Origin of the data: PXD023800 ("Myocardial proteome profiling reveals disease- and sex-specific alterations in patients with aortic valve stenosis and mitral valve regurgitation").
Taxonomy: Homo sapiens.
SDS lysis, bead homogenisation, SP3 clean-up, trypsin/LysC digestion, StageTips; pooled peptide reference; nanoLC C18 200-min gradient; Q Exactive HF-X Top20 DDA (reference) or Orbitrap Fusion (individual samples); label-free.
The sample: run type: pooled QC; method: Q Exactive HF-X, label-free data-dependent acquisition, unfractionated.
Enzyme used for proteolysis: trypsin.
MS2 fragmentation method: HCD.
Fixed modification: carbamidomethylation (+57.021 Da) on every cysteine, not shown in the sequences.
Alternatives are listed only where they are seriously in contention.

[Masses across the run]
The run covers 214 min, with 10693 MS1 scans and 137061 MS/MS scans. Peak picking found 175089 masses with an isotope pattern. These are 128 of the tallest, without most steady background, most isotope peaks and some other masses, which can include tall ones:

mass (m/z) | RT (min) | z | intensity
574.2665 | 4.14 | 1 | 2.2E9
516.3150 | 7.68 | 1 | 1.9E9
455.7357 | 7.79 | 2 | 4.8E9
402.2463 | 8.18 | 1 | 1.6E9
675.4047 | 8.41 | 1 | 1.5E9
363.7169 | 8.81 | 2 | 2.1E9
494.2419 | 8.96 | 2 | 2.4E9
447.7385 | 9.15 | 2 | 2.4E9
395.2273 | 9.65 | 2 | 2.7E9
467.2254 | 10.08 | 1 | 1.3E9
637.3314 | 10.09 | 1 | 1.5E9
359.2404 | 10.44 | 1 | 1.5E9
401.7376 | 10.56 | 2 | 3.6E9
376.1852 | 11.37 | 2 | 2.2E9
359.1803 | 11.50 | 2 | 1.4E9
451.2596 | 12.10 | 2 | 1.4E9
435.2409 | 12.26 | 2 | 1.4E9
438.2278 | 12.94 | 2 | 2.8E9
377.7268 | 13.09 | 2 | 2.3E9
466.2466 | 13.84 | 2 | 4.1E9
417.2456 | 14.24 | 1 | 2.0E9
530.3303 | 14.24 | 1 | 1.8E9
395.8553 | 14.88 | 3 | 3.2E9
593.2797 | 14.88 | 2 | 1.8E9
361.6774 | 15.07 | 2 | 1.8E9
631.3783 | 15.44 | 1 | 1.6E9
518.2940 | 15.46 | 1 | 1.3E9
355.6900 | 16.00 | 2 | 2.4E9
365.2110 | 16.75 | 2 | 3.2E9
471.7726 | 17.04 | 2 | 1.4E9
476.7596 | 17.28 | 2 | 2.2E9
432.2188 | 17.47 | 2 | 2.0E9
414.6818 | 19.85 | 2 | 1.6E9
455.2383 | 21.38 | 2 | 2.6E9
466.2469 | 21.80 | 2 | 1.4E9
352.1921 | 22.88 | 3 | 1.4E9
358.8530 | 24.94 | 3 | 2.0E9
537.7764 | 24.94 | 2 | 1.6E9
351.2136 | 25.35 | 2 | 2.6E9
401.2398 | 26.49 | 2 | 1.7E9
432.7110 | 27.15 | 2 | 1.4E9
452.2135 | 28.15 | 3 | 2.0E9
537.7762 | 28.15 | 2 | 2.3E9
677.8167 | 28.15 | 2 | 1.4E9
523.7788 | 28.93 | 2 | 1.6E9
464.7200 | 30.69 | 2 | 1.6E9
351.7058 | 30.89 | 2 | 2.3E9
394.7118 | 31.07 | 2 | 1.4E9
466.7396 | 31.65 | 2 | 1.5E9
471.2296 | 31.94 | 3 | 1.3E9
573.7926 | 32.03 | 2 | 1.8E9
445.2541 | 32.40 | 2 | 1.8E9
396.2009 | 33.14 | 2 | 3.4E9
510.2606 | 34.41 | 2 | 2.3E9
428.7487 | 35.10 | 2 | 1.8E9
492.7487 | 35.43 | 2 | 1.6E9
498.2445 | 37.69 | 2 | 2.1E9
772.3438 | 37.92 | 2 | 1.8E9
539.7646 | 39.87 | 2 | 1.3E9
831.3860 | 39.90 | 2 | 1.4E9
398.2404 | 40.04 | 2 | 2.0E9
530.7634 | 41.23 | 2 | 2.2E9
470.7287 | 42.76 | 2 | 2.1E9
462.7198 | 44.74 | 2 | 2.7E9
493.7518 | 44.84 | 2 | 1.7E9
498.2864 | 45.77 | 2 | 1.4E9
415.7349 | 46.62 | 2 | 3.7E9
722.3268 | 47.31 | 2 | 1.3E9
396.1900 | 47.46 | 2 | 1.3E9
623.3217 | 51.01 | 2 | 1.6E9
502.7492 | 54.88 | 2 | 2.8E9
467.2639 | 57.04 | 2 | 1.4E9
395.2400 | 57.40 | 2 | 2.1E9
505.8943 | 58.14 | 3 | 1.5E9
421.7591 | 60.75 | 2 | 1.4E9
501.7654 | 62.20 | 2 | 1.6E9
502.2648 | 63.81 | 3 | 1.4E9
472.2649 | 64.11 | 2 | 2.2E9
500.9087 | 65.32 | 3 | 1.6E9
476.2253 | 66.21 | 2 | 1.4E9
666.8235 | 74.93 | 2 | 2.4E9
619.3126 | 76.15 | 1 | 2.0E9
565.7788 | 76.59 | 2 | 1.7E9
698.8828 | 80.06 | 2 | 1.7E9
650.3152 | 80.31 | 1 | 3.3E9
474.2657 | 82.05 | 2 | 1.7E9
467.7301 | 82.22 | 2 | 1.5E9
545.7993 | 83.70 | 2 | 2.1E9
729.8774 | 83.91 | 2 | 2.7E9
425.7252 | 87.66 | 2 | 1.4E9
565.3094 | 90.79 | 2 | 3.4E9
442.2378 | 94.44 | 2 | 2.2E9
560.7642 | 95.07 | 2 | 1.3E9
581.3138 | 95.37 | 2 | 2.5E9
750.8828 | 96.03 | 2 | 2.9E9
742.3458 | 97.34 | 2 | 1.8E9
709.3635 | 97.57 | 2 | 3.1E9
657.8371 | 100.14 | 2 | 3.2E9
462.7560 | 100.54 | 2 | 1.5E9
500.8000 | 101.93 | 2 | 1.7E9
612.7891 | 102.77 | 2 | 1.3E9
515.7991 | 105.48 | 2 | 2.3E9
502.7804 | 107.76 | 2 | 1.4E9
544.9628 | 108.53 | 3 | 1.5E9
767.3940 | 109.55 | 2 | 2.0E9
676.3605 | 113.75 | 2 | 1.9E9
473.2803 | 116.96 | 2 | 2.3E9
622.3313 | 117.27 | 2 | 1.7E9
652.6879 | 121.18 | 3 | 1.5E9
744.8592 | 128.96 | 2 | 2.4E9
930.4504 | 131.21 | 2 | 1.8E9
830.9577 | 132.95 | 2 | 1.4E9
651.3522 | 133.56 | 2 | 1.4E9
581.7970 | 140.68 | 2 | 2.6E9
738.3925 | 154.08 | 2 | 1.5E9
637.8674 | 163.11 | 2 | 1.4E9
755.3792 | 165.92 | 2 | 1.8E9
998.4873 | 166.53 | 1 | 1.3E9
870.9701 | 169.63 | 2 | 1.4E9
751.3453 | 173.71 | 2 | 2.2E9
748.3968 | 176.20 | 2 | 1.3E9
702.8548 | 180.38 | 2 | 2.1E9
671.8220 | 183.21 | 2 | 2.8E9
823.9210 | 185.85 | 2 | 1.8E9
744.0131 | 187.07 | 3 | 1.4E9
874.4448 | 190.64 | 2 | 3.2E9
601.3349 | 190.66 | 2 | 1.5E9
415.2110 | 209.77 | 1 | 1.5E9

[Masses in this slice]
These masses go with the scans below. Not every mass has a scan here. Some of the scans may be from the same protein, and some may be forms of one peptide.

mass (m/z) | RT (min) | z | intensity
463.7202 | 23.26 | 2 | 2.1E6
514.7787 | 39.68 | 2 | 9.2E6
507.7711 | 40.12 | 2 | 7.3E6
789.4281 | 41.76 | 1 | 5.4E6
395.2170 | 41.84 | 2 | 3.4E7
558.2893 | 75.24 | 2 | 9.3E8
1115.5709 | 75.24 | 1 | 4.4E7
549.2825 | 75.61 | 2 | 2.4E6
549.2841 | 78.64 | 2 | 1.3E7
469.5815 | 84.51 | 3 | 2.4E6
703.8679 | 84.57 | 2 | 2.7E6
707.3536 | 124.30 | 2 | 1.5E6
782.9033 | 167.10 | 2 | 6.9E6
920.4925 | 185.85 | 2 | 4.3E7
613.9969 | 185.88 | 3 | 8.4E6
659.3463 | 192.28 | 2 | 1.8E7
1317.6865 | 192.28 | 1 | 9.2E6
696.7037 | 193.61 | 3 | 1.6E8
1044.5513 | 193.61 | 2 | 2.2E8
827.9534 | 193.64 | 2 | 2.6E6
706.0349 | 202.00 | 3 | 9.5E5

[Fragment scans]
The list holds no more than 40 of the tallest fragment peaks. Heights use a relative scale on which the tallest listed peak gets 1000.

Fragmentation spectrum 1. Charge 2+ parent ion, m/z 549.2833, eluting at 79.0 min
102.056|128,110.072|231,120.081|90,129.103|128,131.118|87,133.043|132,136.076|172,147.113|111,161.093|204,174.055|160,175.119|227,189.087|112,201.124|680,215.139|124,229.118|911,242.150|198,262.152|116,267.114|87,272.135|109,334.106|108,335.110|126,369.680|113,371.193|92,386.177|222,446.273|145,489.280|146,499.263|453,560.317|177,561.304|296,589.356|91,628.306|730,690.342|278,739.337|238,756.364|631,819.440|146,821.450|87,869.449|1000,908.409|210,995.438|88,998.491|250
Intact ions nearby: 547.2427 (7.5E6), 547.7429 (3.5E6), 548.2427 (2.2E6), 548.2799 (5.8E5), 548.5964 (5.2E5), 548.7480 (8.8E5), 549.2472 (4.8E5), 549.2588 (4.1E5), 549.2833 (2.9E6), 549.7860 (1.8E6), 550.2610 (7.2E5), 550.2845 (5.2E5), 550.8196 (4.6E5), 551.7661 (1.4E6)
Peak identities:
- y1+ +R, 175.119
- y2+ +D(-18.01), 272.135
- y3+ +N, 386.177
- y4+ +L, 499.263
- y5+ +E, 628.306
- y6+ +Q, 756.364
- y7+ +L, 869.449
- y8+ +E, 998.491
- b2+ +VE, 229.118
- y6-NH3+, 739.337
- y6-H2O++, 369.680
- a2+, 201.124
- int(LQ), 242.150
- int(ELQ), 371.193
- imm E, 102.056
Rank 1: VELQELND(-18.01)R [probable, 90%]
From: Desmin (DES, P17661) (or a close relative)

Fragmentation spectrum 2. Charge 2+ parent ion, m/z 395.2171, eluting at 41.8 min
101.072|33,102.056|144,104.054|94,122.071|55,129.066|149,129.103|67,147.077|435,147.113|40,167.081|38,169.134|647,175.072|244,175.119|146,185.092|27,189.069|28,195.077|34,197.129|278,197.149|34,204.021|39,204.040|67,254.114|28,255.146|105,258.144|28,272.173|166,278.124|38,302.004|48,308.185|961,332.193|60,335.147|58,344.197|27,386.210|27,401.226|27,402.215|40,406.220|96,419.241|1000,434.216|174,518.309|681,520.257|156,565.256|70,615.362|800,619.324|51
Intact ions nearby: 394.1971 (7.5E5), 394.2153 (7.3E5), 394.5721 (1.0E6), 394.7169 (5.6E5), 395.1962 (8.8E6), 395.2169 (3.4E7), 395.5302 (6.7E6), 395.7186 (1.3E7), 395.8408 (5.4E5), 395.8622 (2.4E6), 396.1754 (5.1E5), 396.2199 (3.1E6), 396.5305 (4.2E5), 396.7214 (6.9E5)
Peak identities:
- y1+ +R, 175.119
- y2+ +P, 272.173
- y3+ +F, 419.241
- y4+ +V, 518.309
- y5+ +P, 615.362
- y5++, 308.185
- b2+ +SS, 175.072
- y2-NH3+, 255.146
- y3-NH3+, 402.215
- b3-H2O+, 254.114
- a2+, 147.077
- precursor-H2O++, 386.210
- int(SP-H2O), 167.081
- int(PV-CO), 169.134
- int(SP), 185.092
- int(PV), 197.129
- int(PVF), 344.197
Rank 1: SSPVFPR [secure, 99%]
From: Desmin (DES, P17661)

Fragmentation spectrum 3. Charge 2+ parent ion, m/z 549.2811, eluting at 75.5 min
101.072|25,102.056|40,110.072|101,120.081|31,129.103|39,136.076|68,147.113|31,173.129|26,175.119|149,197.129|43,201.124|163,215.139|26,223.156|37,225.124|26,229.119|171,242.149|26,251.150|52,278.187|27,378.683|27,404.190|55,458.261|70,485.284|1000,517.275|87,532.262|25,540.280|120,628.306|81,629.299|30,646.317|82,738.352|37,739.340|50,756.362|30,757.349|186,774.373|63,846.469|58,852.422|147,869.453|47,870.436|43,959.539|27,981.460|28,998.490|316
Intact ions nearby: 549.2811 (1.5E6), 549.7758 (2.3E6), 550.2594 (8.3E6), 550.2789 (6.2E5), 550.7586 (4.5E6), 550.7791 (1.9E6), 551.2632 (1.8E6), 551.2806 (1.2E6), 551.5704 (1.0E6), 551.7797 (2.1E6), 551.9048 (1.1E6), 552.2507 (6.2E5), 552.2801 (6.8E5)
Peak identities: no ion series assigned
Rank 1: unassigned

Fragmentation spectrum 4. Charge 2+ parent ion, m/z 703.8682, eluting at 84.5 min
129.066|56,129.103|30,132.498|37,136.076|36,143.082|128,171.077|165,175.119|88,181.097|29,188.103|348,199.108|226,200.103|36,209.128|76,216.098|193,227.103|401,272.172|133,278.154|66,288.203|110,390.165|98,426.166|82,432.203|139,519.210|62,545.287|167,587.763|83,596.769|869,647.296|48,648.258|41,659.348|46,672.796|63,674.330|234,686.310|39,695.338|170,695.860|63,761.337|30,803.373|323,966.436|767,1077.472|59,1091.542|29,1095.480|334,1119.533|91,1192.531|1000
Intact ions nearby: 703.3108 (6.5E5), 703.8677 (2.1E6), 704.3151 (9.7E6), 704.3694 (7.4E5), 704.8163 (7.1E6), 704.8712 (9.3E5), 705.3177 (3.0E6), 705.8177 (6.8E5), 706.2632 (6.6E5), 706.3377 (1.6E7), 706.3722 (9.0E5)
Peak identities: no ion series assigned
Rank 1: unidentified

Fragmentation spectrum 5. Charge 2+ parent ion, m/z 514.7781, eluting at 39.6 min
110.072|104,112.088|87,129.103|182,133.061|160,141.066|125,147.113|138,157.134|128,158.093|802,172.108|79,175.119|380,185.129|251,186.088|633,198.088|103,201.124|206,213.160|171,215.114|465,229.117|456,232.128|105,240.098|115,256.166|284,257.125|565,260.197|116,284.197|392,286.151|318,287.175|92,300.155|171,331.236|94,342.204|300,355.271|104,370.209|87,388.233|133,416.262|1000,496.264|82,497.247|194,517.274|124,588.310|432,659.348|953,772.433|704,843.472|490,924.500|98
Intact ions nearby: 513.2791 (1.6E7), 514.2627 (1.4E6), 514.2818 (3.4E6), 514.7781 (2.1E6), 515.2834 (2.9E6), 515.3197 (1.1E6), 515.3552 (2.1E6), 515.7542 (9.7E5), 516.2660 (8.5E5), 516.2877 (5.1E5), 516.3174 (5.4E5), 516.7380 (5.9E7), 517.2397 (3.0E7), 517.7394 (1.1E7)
Peak identities:
- y1+ +R, 175.119
- y3+ +VN, 388.233
- y4+ +E, 517.274
- y5+ +A, 588.310
- y6+ +A, 659.348
- y7+ +L, 772.433
- y8+ +A, 843.472
- b2+ +NA, 186.088
- b3+ +A, 257.125
- b4+ +L, 370.209
- b3-NH3+, 240.098
- a2+, 158.093
- int(AL-CO), 157.134
- int(AL), 185.129
- int(EV-CO), 201.124
- int(EV), 229.117
- int(AAL), 256.166
- int(AEV), 300.155
- imm R-NH3, 112.088
Rank 1: NAALAAEVNR [secure, 99%]
From: Desmin (DES, P17661)

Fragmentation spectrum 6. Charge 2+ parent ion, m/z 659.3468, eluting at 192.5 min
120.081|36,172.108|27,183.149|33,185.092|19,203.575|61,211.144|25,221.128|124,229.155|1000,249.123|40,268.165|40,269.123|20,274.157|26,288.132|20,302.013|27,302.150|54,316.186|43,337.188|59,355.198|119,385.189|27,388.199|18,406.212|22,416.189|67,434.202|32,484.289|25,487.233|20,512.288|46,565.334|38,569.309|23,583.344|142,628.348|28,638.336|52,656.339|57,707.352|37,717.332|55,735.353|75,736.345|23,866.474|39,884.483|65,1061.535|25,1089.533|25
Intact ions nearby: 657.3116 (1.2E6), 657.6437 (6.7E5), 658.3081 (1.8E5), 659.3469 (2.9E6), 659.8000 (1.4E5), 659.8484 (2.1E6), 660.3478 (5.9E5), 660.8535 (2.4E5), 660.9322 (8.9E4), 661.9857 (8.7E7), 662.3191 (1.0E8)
Peak identities:
- y2+ +PL, 229.155
- y3+ +S, 316.186
- y6+ +PLG, 583.344
- y9+ +PGF, 884.483
- b2+ +TF, 249.123
- b5+ +GGA, 434.202
- b8+ +PGF, 735.353
- b12+, 1089.533
- y2-H2O+, 211.144
- y4-H2O+, 355.198
- y6-H2O+, 565.334
- y9-H2O+, 866.474
- b3-H2O+, 288.132
- b5-H2O+, 416.189
- b8-H2O+, 717.332
- a2+, 221.128
- a8+, 707.352
- a12+, 1061.535
- int(SP), 185.092
- int(PLG), 268.165
- int(PGF), 302.150
- int(PGFPL), 512.288
- int(PGFPLG), 569.309
- imm F, 120.081
Rank 1: TFGGAPGFPLGSPL [probable, 90%]
From: Desmin (DES, P17661)

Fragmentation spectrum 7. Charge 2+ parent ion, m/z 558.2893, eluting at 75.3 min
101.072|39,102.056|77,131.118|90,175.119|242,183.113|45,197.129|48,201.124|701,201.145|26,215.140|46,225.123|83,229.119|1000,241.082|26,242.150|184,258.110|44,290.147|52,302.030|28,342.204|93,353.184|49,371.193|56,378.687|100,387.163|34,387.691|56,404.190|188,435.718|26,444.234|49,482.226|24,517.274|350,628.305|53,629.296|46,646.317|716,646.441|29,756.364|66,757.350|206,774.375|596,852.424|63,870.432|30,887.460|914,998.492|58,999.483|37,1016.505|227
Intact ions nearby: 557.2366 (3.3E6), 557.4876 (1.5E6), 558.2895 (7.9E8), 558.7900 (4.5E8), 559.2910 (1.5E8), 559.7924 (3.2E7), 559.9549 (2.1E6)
Compared with scan 1, the neutral mass is about 18.01 Da heavier. Recurring here: that scan's b2+ and y1+. Shifted by that mass: scan 1's y2+ to 290.147, y3+ to 404.190, y4+ to 517.274, y5+ to 646.317, y6+ to 774.375.
Peak identities:
- y1+ +R, 175.119
- y2+ +D, 290.147
- y3+ +N, 404.190
- y4+ +L, 517.274
- y5+ +E, 646.317
- y6+ +Q, 774.375
- y6++, 387.691
- y7+ +L, 887.460
- y7++, 444.234
- y8+ +E, 1016.505
- b2+ +VE, 229.119
- b3+ +L, 342.204
- y3-NH3+, 387.163
- y5-H2O+, 628.305
- y5-NH3+, 629.296
- y6-H2O+, 756.364
- y6-NH3+, 757.350
- y6-H2O++, 378.687
- y7-NH3+, 870.432
- y7-NH3++, 435.718
- y8-H2O+, 998.492
- y8-NH3+, 999.483
- a2+, 201.124
- int(LQ), 242.150
- int(QE), 258.110
- int(ELQ-H2O), 353.184
- int(ELQ), 371.193
- imm Q, 101.072
- imm E, 102.056
Rank 1: VELQELNDR [secure, 99%]
From: Desmin (DES, P17661) (or a close relative)

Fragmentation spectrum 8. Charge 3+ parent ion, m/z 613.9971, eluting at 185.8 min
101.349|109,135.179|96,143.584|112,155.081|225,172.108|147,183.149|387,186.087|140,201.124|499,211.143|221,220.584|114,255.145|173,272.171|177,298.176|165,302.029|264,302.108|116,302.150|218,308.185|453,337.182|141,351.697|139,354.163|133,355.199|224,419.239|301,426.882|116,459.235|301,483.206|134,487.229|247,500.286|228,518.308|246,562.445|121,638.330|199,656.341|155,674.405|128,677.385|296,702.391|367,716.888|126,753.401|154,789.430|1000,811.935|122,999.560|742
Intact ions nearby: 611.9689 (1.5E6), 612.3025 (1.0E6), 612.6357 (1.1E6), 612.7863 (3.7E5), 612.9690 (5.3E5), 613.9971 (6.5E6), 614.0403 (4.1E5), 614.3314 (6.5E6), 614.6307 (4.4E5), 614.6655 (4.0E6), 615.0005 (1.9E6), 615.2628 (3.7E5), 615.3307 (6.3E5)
Relative to scan 2, this peptide measures about 1050.55 Da heavier. The peaks in common include that scan's y2+, y3+, y4+ and y5++.
Peak identities:
- y2+ +PR, 272.171
- y3+ +F, 419.239
- y4+ +V, 518.308
- y5++ +P, 308.185
- y6+ +S, 702.391
- y6++, 351.697
- y7+ +S, 789.430
- y9+ +PL, 999.560
- y9++, 500.286
- y13++, 677.385
- b3+ +GGA, 186.087
- b6+ +PGF, 487.229
- y2-NH3+, 255.145
- a6+, 459.235
- int(PG), 155.081
- int(PL-CO), 183.149
- int(LS), 201.124
- int(PL), 211.143
- int(SPL), 298.176
- int(PGF), 302.150
- int(PLGS), 355.199
Rank 1: GGAPGFPLGSPLSSPVFPR [secure, 99%]
From: Desmin (DES, P17661)

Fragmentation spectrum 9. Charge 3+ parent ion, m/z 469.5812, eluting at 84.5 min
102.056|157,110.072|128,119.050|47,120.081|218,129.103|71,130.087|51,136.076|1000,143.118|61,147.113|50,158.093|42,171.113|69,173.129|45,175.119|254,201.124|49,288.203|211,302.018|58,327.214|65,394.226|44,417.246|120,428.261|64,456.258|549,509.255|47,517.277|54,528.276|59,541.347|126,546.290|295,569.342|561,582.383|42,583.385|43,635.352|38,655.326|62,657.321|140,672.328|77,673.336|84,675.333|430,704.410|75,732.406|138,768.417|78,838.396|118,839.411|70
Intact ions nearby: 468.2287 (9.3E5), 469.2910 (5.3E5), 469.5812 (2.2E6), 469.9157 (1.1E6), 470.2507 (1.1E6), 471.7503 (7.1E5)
Peak identities:
- y1+ +R, 175.119
- y2+ +L, 288.203
- y3+ +E, 417.246
- y4+ +E, 546.290
- y5+ +E, 675.333
- y6+ +Y, 838.396
- b3+ +RVA, 327.214
- b4+ +E, 456.258
- b5+ +L, 569.342
- b6+ +Y, 732.406
- y1-NH3+, 158.093
- y4-H2O+, 528.276
- y5-H2O+, 657.321
- a4+, 428.261
- a5+, 541.347
- a6+, 704.410
- int(VA-CO), 143.118
- int(VA), 171.113
- imm E, 102.056
- imm Y, 136.076
Rank 1: RVAELYEEELR [secure, 99%]
From: Desmin (DES, P17661)

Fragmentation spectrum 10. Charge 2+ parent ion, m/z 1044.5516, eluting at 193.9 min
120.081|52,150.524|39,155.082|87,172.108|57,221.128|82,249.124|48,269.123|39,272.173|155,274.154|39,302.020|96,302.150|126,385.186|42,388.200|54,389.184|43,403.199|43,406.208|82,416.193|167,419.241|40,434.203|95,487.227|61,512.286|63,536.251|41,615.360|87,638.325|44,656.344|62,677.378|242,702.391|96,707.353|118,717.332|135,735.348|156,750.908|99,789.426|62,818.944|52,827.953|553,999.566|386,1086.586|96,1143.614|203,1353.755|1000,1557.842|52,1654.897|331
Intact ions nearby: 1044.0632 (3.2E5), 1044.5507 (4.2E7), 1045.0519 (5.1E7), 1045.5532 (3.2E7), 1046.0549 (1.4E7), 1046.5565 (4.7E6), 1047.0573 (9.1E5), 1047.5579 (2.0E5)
Against scan 8, this peptide measures about 248.12 Da heavier. Recurring here: that scan's y2+, y3+, y6+, y7+, y9+ and y13++. Moved by the same mass: scan 8's b3+ to 434.203 (b5+ here), b6+ to 735.348 (b8+ here).
Peak identities:
- y2+ +PR, 272.173
- y3+ +F, 419.241
- y5+ +PV, 615.360
- y6+ +S, 702.391
- y7+ +S, 789.426
- y9+ +PL, 999.566
- y10+ +S, 1086.586
- y11+ +G, 1143.614
- y13+ +PL, 1353.755
- y13++, 677.378
- y14++ +F, 750.908
- y15+ +G, 1557.842
- y16+ +P, 1654.897
- y16++, 827.953
- b2+ +TF, 249.124
- b5+ +GGA, 434.203
- b8+ +PGF, 735.348
- y16-H2O++, 818.944
- b5-H2O+, 416.193
- b8-H2O+, 717.332
- a2+, 221.128
- a5+, 406.208
- a8+, 707.353
- int(PG), 155.082
- int(PGF), 302.150
- int(PGFPL), 512.286
- imm F, 120.081
Rank 1: TFGGAPGFPLGSPLSSPVFPR [secure, 99%]
From: Desmin (DES, P17661)

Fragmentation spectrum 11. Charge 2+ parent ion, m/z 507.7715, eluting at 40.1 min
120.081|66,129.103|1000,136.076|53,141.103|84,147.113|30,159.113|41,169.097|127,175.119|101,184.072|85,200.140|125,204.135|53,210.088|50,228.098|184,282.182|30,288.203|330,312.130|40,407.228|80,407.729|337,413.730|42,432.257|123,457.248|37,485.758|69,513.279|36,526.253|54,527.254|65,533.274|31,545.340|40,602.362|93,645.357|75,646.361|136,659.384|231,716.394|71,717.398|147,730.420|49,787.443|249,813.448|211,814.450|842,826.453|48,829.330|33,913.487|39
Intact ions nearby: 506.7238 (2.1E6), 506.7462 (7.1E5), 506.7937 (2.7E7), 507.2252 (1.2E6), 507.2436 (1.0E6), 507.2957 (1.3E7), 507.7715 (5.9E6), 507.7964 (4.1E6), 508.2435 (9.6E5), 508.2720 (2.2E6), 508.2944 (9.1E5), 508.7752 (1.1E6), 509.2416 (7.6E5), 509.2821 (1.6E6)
Peak identities:
- y1+ +R, 175.119
- y2+ +L, 288.203
- y4+ +GS, 432.257
- y5+ +L, 545.340
- y6+ +G, 602.362
- y7+ +G, 659.384
- y8+ +A, 730.420
- y9+ +G, 787.443
- y11+ +S(-18.01)G, 913.487
- y11++, 457.248
- b3+ +TS(-18.01)G, 228.098
- y10-H2O+, 826.453
- y10-H2O++, 413.730
- b3-H2O+, 210.088
- int(S(-18.01)GG), 184.072
Rank 1: TS(-18.01)GGAGGLGSLR [outside chance, 35%]; or T(-18.01)SGGAGGLGSLR [outside chance, 10%]; or something unlisted [uncertain, 55%]
Localization is not certain.
From: Desmin (DES, P17661), if the peptide is right

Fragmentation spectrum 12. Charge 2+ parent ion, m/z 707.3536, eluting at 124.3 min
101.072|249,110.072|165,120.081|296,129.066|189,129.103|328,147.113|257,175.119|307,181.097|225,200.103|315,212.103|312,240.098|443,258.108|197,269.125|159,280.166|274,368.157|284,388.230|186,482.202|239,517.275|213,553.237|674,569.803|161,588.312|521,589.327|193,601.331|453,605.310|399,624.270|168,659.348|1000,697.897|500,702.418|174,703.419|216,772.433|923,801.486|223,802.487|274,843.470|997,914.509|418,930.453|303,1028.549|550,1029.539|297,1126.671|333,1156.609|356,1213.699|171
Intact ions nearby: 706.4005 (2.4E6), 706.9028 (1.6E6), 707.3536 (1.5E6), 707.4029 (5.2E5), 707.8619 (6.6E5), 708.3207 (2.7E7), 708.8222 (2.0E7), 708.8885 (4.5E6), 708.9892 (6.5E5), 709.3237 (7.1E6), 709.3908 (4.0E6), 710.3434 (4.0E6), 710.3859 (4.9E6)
Relative to scan 5, the neutral mass is about 385.15 Da heavier. The peaks in common include that scan's y1+, y3+, y4+, y5+, y6+, y7+ and y8+.
Peak identities:
- y1+ +R, 175.119
- y3+ +VN, 388.230
- y4+ +E, 517.275
- y5+ +A, 588.312
- y6+ +A, 659.348
- y7+ +L, 772.433
- y8+ +A, 843.470
- y9+ +A, 914.509
- y10+ +N, 1028.549
- y11+ +Q, 1156.609
- b2+ +EQ, 258.108
- y11-H2O++, 569.803
- b2-H2O+, 240.098
- b3-H2O+, 368.157
- b4-H2O+, 482.202
- b5-H2O+, 553.237
- b6-H2O+, 624.270
- imm Q, 101.072
Rank 1: EQQNAALAAEVNR [probable, 90%]
From: Desmin (DES, P17661)

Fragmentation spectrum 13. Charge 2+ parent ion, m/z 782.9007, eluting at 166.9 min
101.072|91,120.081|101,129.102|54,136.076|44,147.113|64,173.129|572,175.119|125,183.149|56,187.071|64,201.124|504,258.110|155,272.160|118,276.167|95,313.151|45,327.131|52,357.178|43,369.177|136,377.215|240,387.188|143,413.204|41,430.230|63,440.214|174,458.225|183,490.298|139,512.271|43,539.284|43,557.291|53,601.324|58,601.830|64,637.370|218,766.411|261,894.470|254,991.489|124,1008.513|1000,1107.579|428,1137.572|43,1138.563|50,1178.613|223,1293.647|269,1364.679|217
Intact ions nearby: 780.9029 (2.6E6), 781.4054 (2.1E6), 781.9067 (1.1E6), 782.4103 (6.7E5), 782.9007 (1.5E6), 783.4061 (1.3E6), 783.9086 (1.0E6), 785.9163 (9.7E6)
Peak identities:
- y1+ +R, 175.119
- y2+ +T, 276.167
- y3+ +T, 377.215
- y4+ +L, 490.298
- y5+ +F, 637.370
- y6+ +E, 766.411
- y7+ +Q, 894.470
- y8+ +N, 1008.513
- y9+ +V, 1107.579
- y10+ +A, 1178.613
- y11+ +D, 1293.647
- y12+ +A, 1364.679
- b2+ +SL, 201.124
- b3+ +A, 272.160
- b4+ +D, 387.188
- b5+ +A, 458.225
- b6+ +V, 557.291
- y8-NH3+, 991.489
- b4-H2O+, 369.177
- b5-H2O+, 440.214
- b6-H2O+, 539.284
- a2+, 173.129
- a5+, 430.230
- int(AD), 187.071
- int(QE), 258.110
- int(ADAV), 357.178
- imm Q, 101.072
- imm F, 120.081
Rank 1: SLADAVNQEFLTTR [secure, 99%]
From: Desmin (DES, P17661)

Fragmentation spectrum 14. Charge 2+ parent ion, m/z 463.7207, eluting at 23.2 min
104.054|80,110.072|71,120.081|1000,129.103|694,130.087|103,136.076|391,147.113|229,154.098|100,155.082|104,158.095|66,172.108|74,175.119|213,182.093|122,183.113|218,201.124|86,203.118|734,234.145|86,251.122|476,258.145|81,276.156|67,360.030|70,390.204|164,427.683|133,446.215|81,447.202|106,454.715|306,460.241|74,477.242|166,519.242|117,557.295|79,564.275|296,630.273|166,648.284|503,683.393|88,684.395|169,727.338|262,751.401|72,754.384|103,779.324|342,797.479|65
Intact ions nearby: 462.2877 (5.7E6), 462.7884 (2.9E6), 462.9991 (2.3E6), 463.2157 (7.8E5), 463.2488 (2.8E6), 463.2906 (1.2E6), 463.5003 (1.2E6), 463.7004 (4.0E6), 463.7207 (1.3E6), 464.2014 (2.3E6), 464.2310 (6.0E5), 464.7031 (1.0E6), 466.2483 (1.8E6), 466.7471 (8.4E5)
Peak identities:
- y1+ +R, 175.119
- y4+ +SSQ, 477.242
- y5+ +S, 564.275
- y6+ +Y, 727.338
- y1-NH3+, 158.095
- b2-H2O+, 182.093
- a2+, 172.108
- precursor-H2O++, 454.715
- imm Y, 136.076
Rank 1: QAYSSSQR [secure, 99%]
From: Desmin (DES, P17661)

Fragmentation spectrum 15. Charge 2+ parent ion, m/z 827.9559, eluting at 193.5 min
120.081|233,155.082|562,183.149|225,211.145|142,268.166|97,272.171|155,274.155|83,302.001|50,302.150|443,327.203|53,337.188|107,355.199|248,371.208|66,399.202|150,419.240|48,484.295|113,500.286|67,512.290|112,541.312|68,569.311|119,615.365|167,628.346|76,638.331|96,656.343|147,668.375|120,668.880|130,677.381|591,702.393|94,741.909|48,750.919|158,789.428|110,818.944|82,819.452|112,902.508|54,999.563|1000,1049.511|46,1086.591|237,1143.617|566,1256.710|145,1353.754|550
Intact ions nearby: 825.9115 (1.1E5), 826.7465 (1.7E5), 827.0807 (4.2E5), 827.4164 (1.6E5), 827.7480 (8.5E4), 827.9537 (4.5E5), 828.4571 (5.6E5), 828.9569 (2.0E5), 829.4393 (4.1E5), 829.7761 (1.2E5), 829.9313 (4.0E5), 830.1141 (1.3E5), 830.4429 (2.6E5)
Against scan 8, the neutral mass is about 185.07 Da lighter. Shared peaks include scan 8's y2+, y3+, y6+, y7+, y9+, y9++ and y13++. Moved by the same mass: scan 8's b6+ to 302.150 (b3+ here).
Peak identities:
- y2+ +PR, 272.171
- y3+ +F, 419.240
- y5+ +PV, 615.365
- y6+ +S, 702.393
- y7+ +S, 789.428
- y8+ +L, 902.508
- y9+ +P, 999.563
- y9++, 500.286
- y10+ +S, 1086.591
- y11+ +G, 1143.617
- y12+ +L, 1256.710
- y13+ +P, 1353.754
- y13++, 677.381
- y14++ +F, 750.919
- b2+ +PG, 155.082
- b3+ +F, 302.150
- b4+ +P, 399.202
- b5+ +L, 512.290
- b6+ +G, 569.311
- b7+ +S, 656.343
- y13-H2O++, 668.375
- y14-H2O++, 741.909
- b7-H2O+, 638.331
- a3+, 274.155
- a4+, 371.208
- a5+, 484.295
- a6+, 541.312
- a7+, 628.346
- precursor-H2O++, 818.944
- precursor-NH3++, 819.452
- int(PL-CO), 183.149
- int(PL), 211.145
- int(PLG), 268.166
- int(PLGS), 355.199
- imm F, 120.081
- y13-H2O++ isotope, 668.880
Rank 1: PGFPLGSPLSSPVFPR [secure, 99%]
From: Desmin (DES, P17661)

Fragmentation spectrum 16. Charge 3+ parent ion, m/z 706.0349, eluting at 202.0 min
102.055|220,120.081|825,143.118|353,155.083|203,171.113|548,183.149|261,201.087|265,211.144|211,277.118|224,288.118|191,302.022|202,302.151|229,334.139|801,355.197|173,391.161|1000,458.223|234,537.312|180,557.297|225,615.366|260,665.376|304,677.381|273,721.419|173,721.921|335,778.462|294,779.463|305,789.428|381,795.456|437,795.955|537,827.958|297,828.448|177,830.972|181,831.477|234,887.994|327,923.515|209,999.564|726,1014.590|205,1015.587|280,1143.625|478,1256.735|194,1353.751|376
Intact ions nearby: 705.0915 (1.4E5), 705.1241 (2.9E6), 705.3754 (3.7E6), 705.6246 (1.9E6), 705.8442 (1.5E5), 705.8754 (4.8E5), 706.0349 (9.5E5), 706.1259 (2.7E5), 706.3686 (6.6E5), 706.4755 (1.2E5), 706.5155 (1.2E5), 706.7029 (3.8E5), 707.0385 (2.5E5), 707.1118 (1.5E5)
Peak identities:
- y5+, 615.366
- y7+ +SS, 789.428
- y9+ +PL, 999.564
- y11+ +GS, 1143.625
- y13+ +PL, 1353.751
- y13++, 677.381
- y16++ +PGF, 827.958
- b2+ +(+27.99)-TF, 277.118
- b3+ +G, 334.139
- b4+ +G, 391.161
- a1+, 102.055
- int(LG-CO), 143.118
- int(PG), 155.083
- int(LG), 171.113
- int(PL-CO), 183.149
- int(PL), 211.144
- int(PGF), 302.151
- int(PLGS), 355.197
- imm F, 120.081
Rank 1: (+27.99)-TFGGAPGFPLGSPLSSPVFPR [outside chance, 35%]; or something unlisted [favoured, 65%]
From: Desmin (DES, P17661), if the peptide is right

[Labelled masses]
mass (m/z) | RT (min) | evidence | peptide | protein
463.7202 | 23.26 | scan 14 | QAYSSSQR | DES
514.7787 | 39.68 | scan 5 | NAALAAEVNR | DES
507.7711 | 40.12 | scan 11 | TS(-18.01)GGAGGLGSLR (only a guess) | DES, if the peptide is right
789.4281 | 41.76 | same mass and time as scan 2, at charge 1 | SSPVFPR | DES
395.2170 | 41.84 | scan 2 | SSPVFPR | DES
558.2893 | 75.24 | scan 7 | VELQELNDR | DES (or a close relative)
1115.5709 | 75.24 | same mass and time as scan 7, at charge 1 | VELQELNDR | DES (or a close relative)
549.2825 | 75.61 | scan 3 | no label | -
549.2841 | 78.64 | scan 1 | VELQELND(-18.01)R | DES (or a close relative)
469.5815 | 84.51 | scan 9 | RVAELYEEELR | DES
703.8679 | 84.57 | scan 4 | no label | -
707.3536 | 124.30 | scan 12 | EQQNAALAAEVNR | DES
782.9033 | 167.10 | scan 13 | SLADAVNQEFLTTR | DES
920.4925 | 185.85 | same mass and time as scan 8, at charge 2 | GGAPGFPLGSPLSSPVFPR | DES
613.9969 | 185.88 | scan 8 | GGAPGFPLGSPLSSPVFPR | DES
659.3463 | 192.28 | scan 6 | TFGGAPGFPLGSPL | DES
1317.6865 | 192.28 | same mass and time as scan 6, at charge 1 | TFGGAPGFPLGSPL | DES
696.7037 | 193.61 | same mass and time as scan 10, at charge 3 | TFGGAPGFPLGSPLSSPVFPR | DES
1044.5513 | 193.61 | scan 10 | TFGGAPGFPLGSPLSSPVFPR | DES
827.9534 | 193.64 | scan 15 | PGFPLGSPLSSPVFPR | DES
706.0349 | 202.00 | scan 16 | (+27.99)-TFGGAPGFPLGSPLSSPVFPR (only a guess) | DES, if the peptide is right

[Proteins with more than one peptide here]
- Scans 1, 2, 5, 6, 7, 8, 9, 10, 12, 13, 14 and 15: 11 peptides of Desmin (DES, P17661). These scans cover residues 3-10, 17-37, 92-105, 110-118, 130-142 and 150-160 of its 470 residues. 1 of the peptides could also come from a close relative. Scans 11 and 16 may belong here too.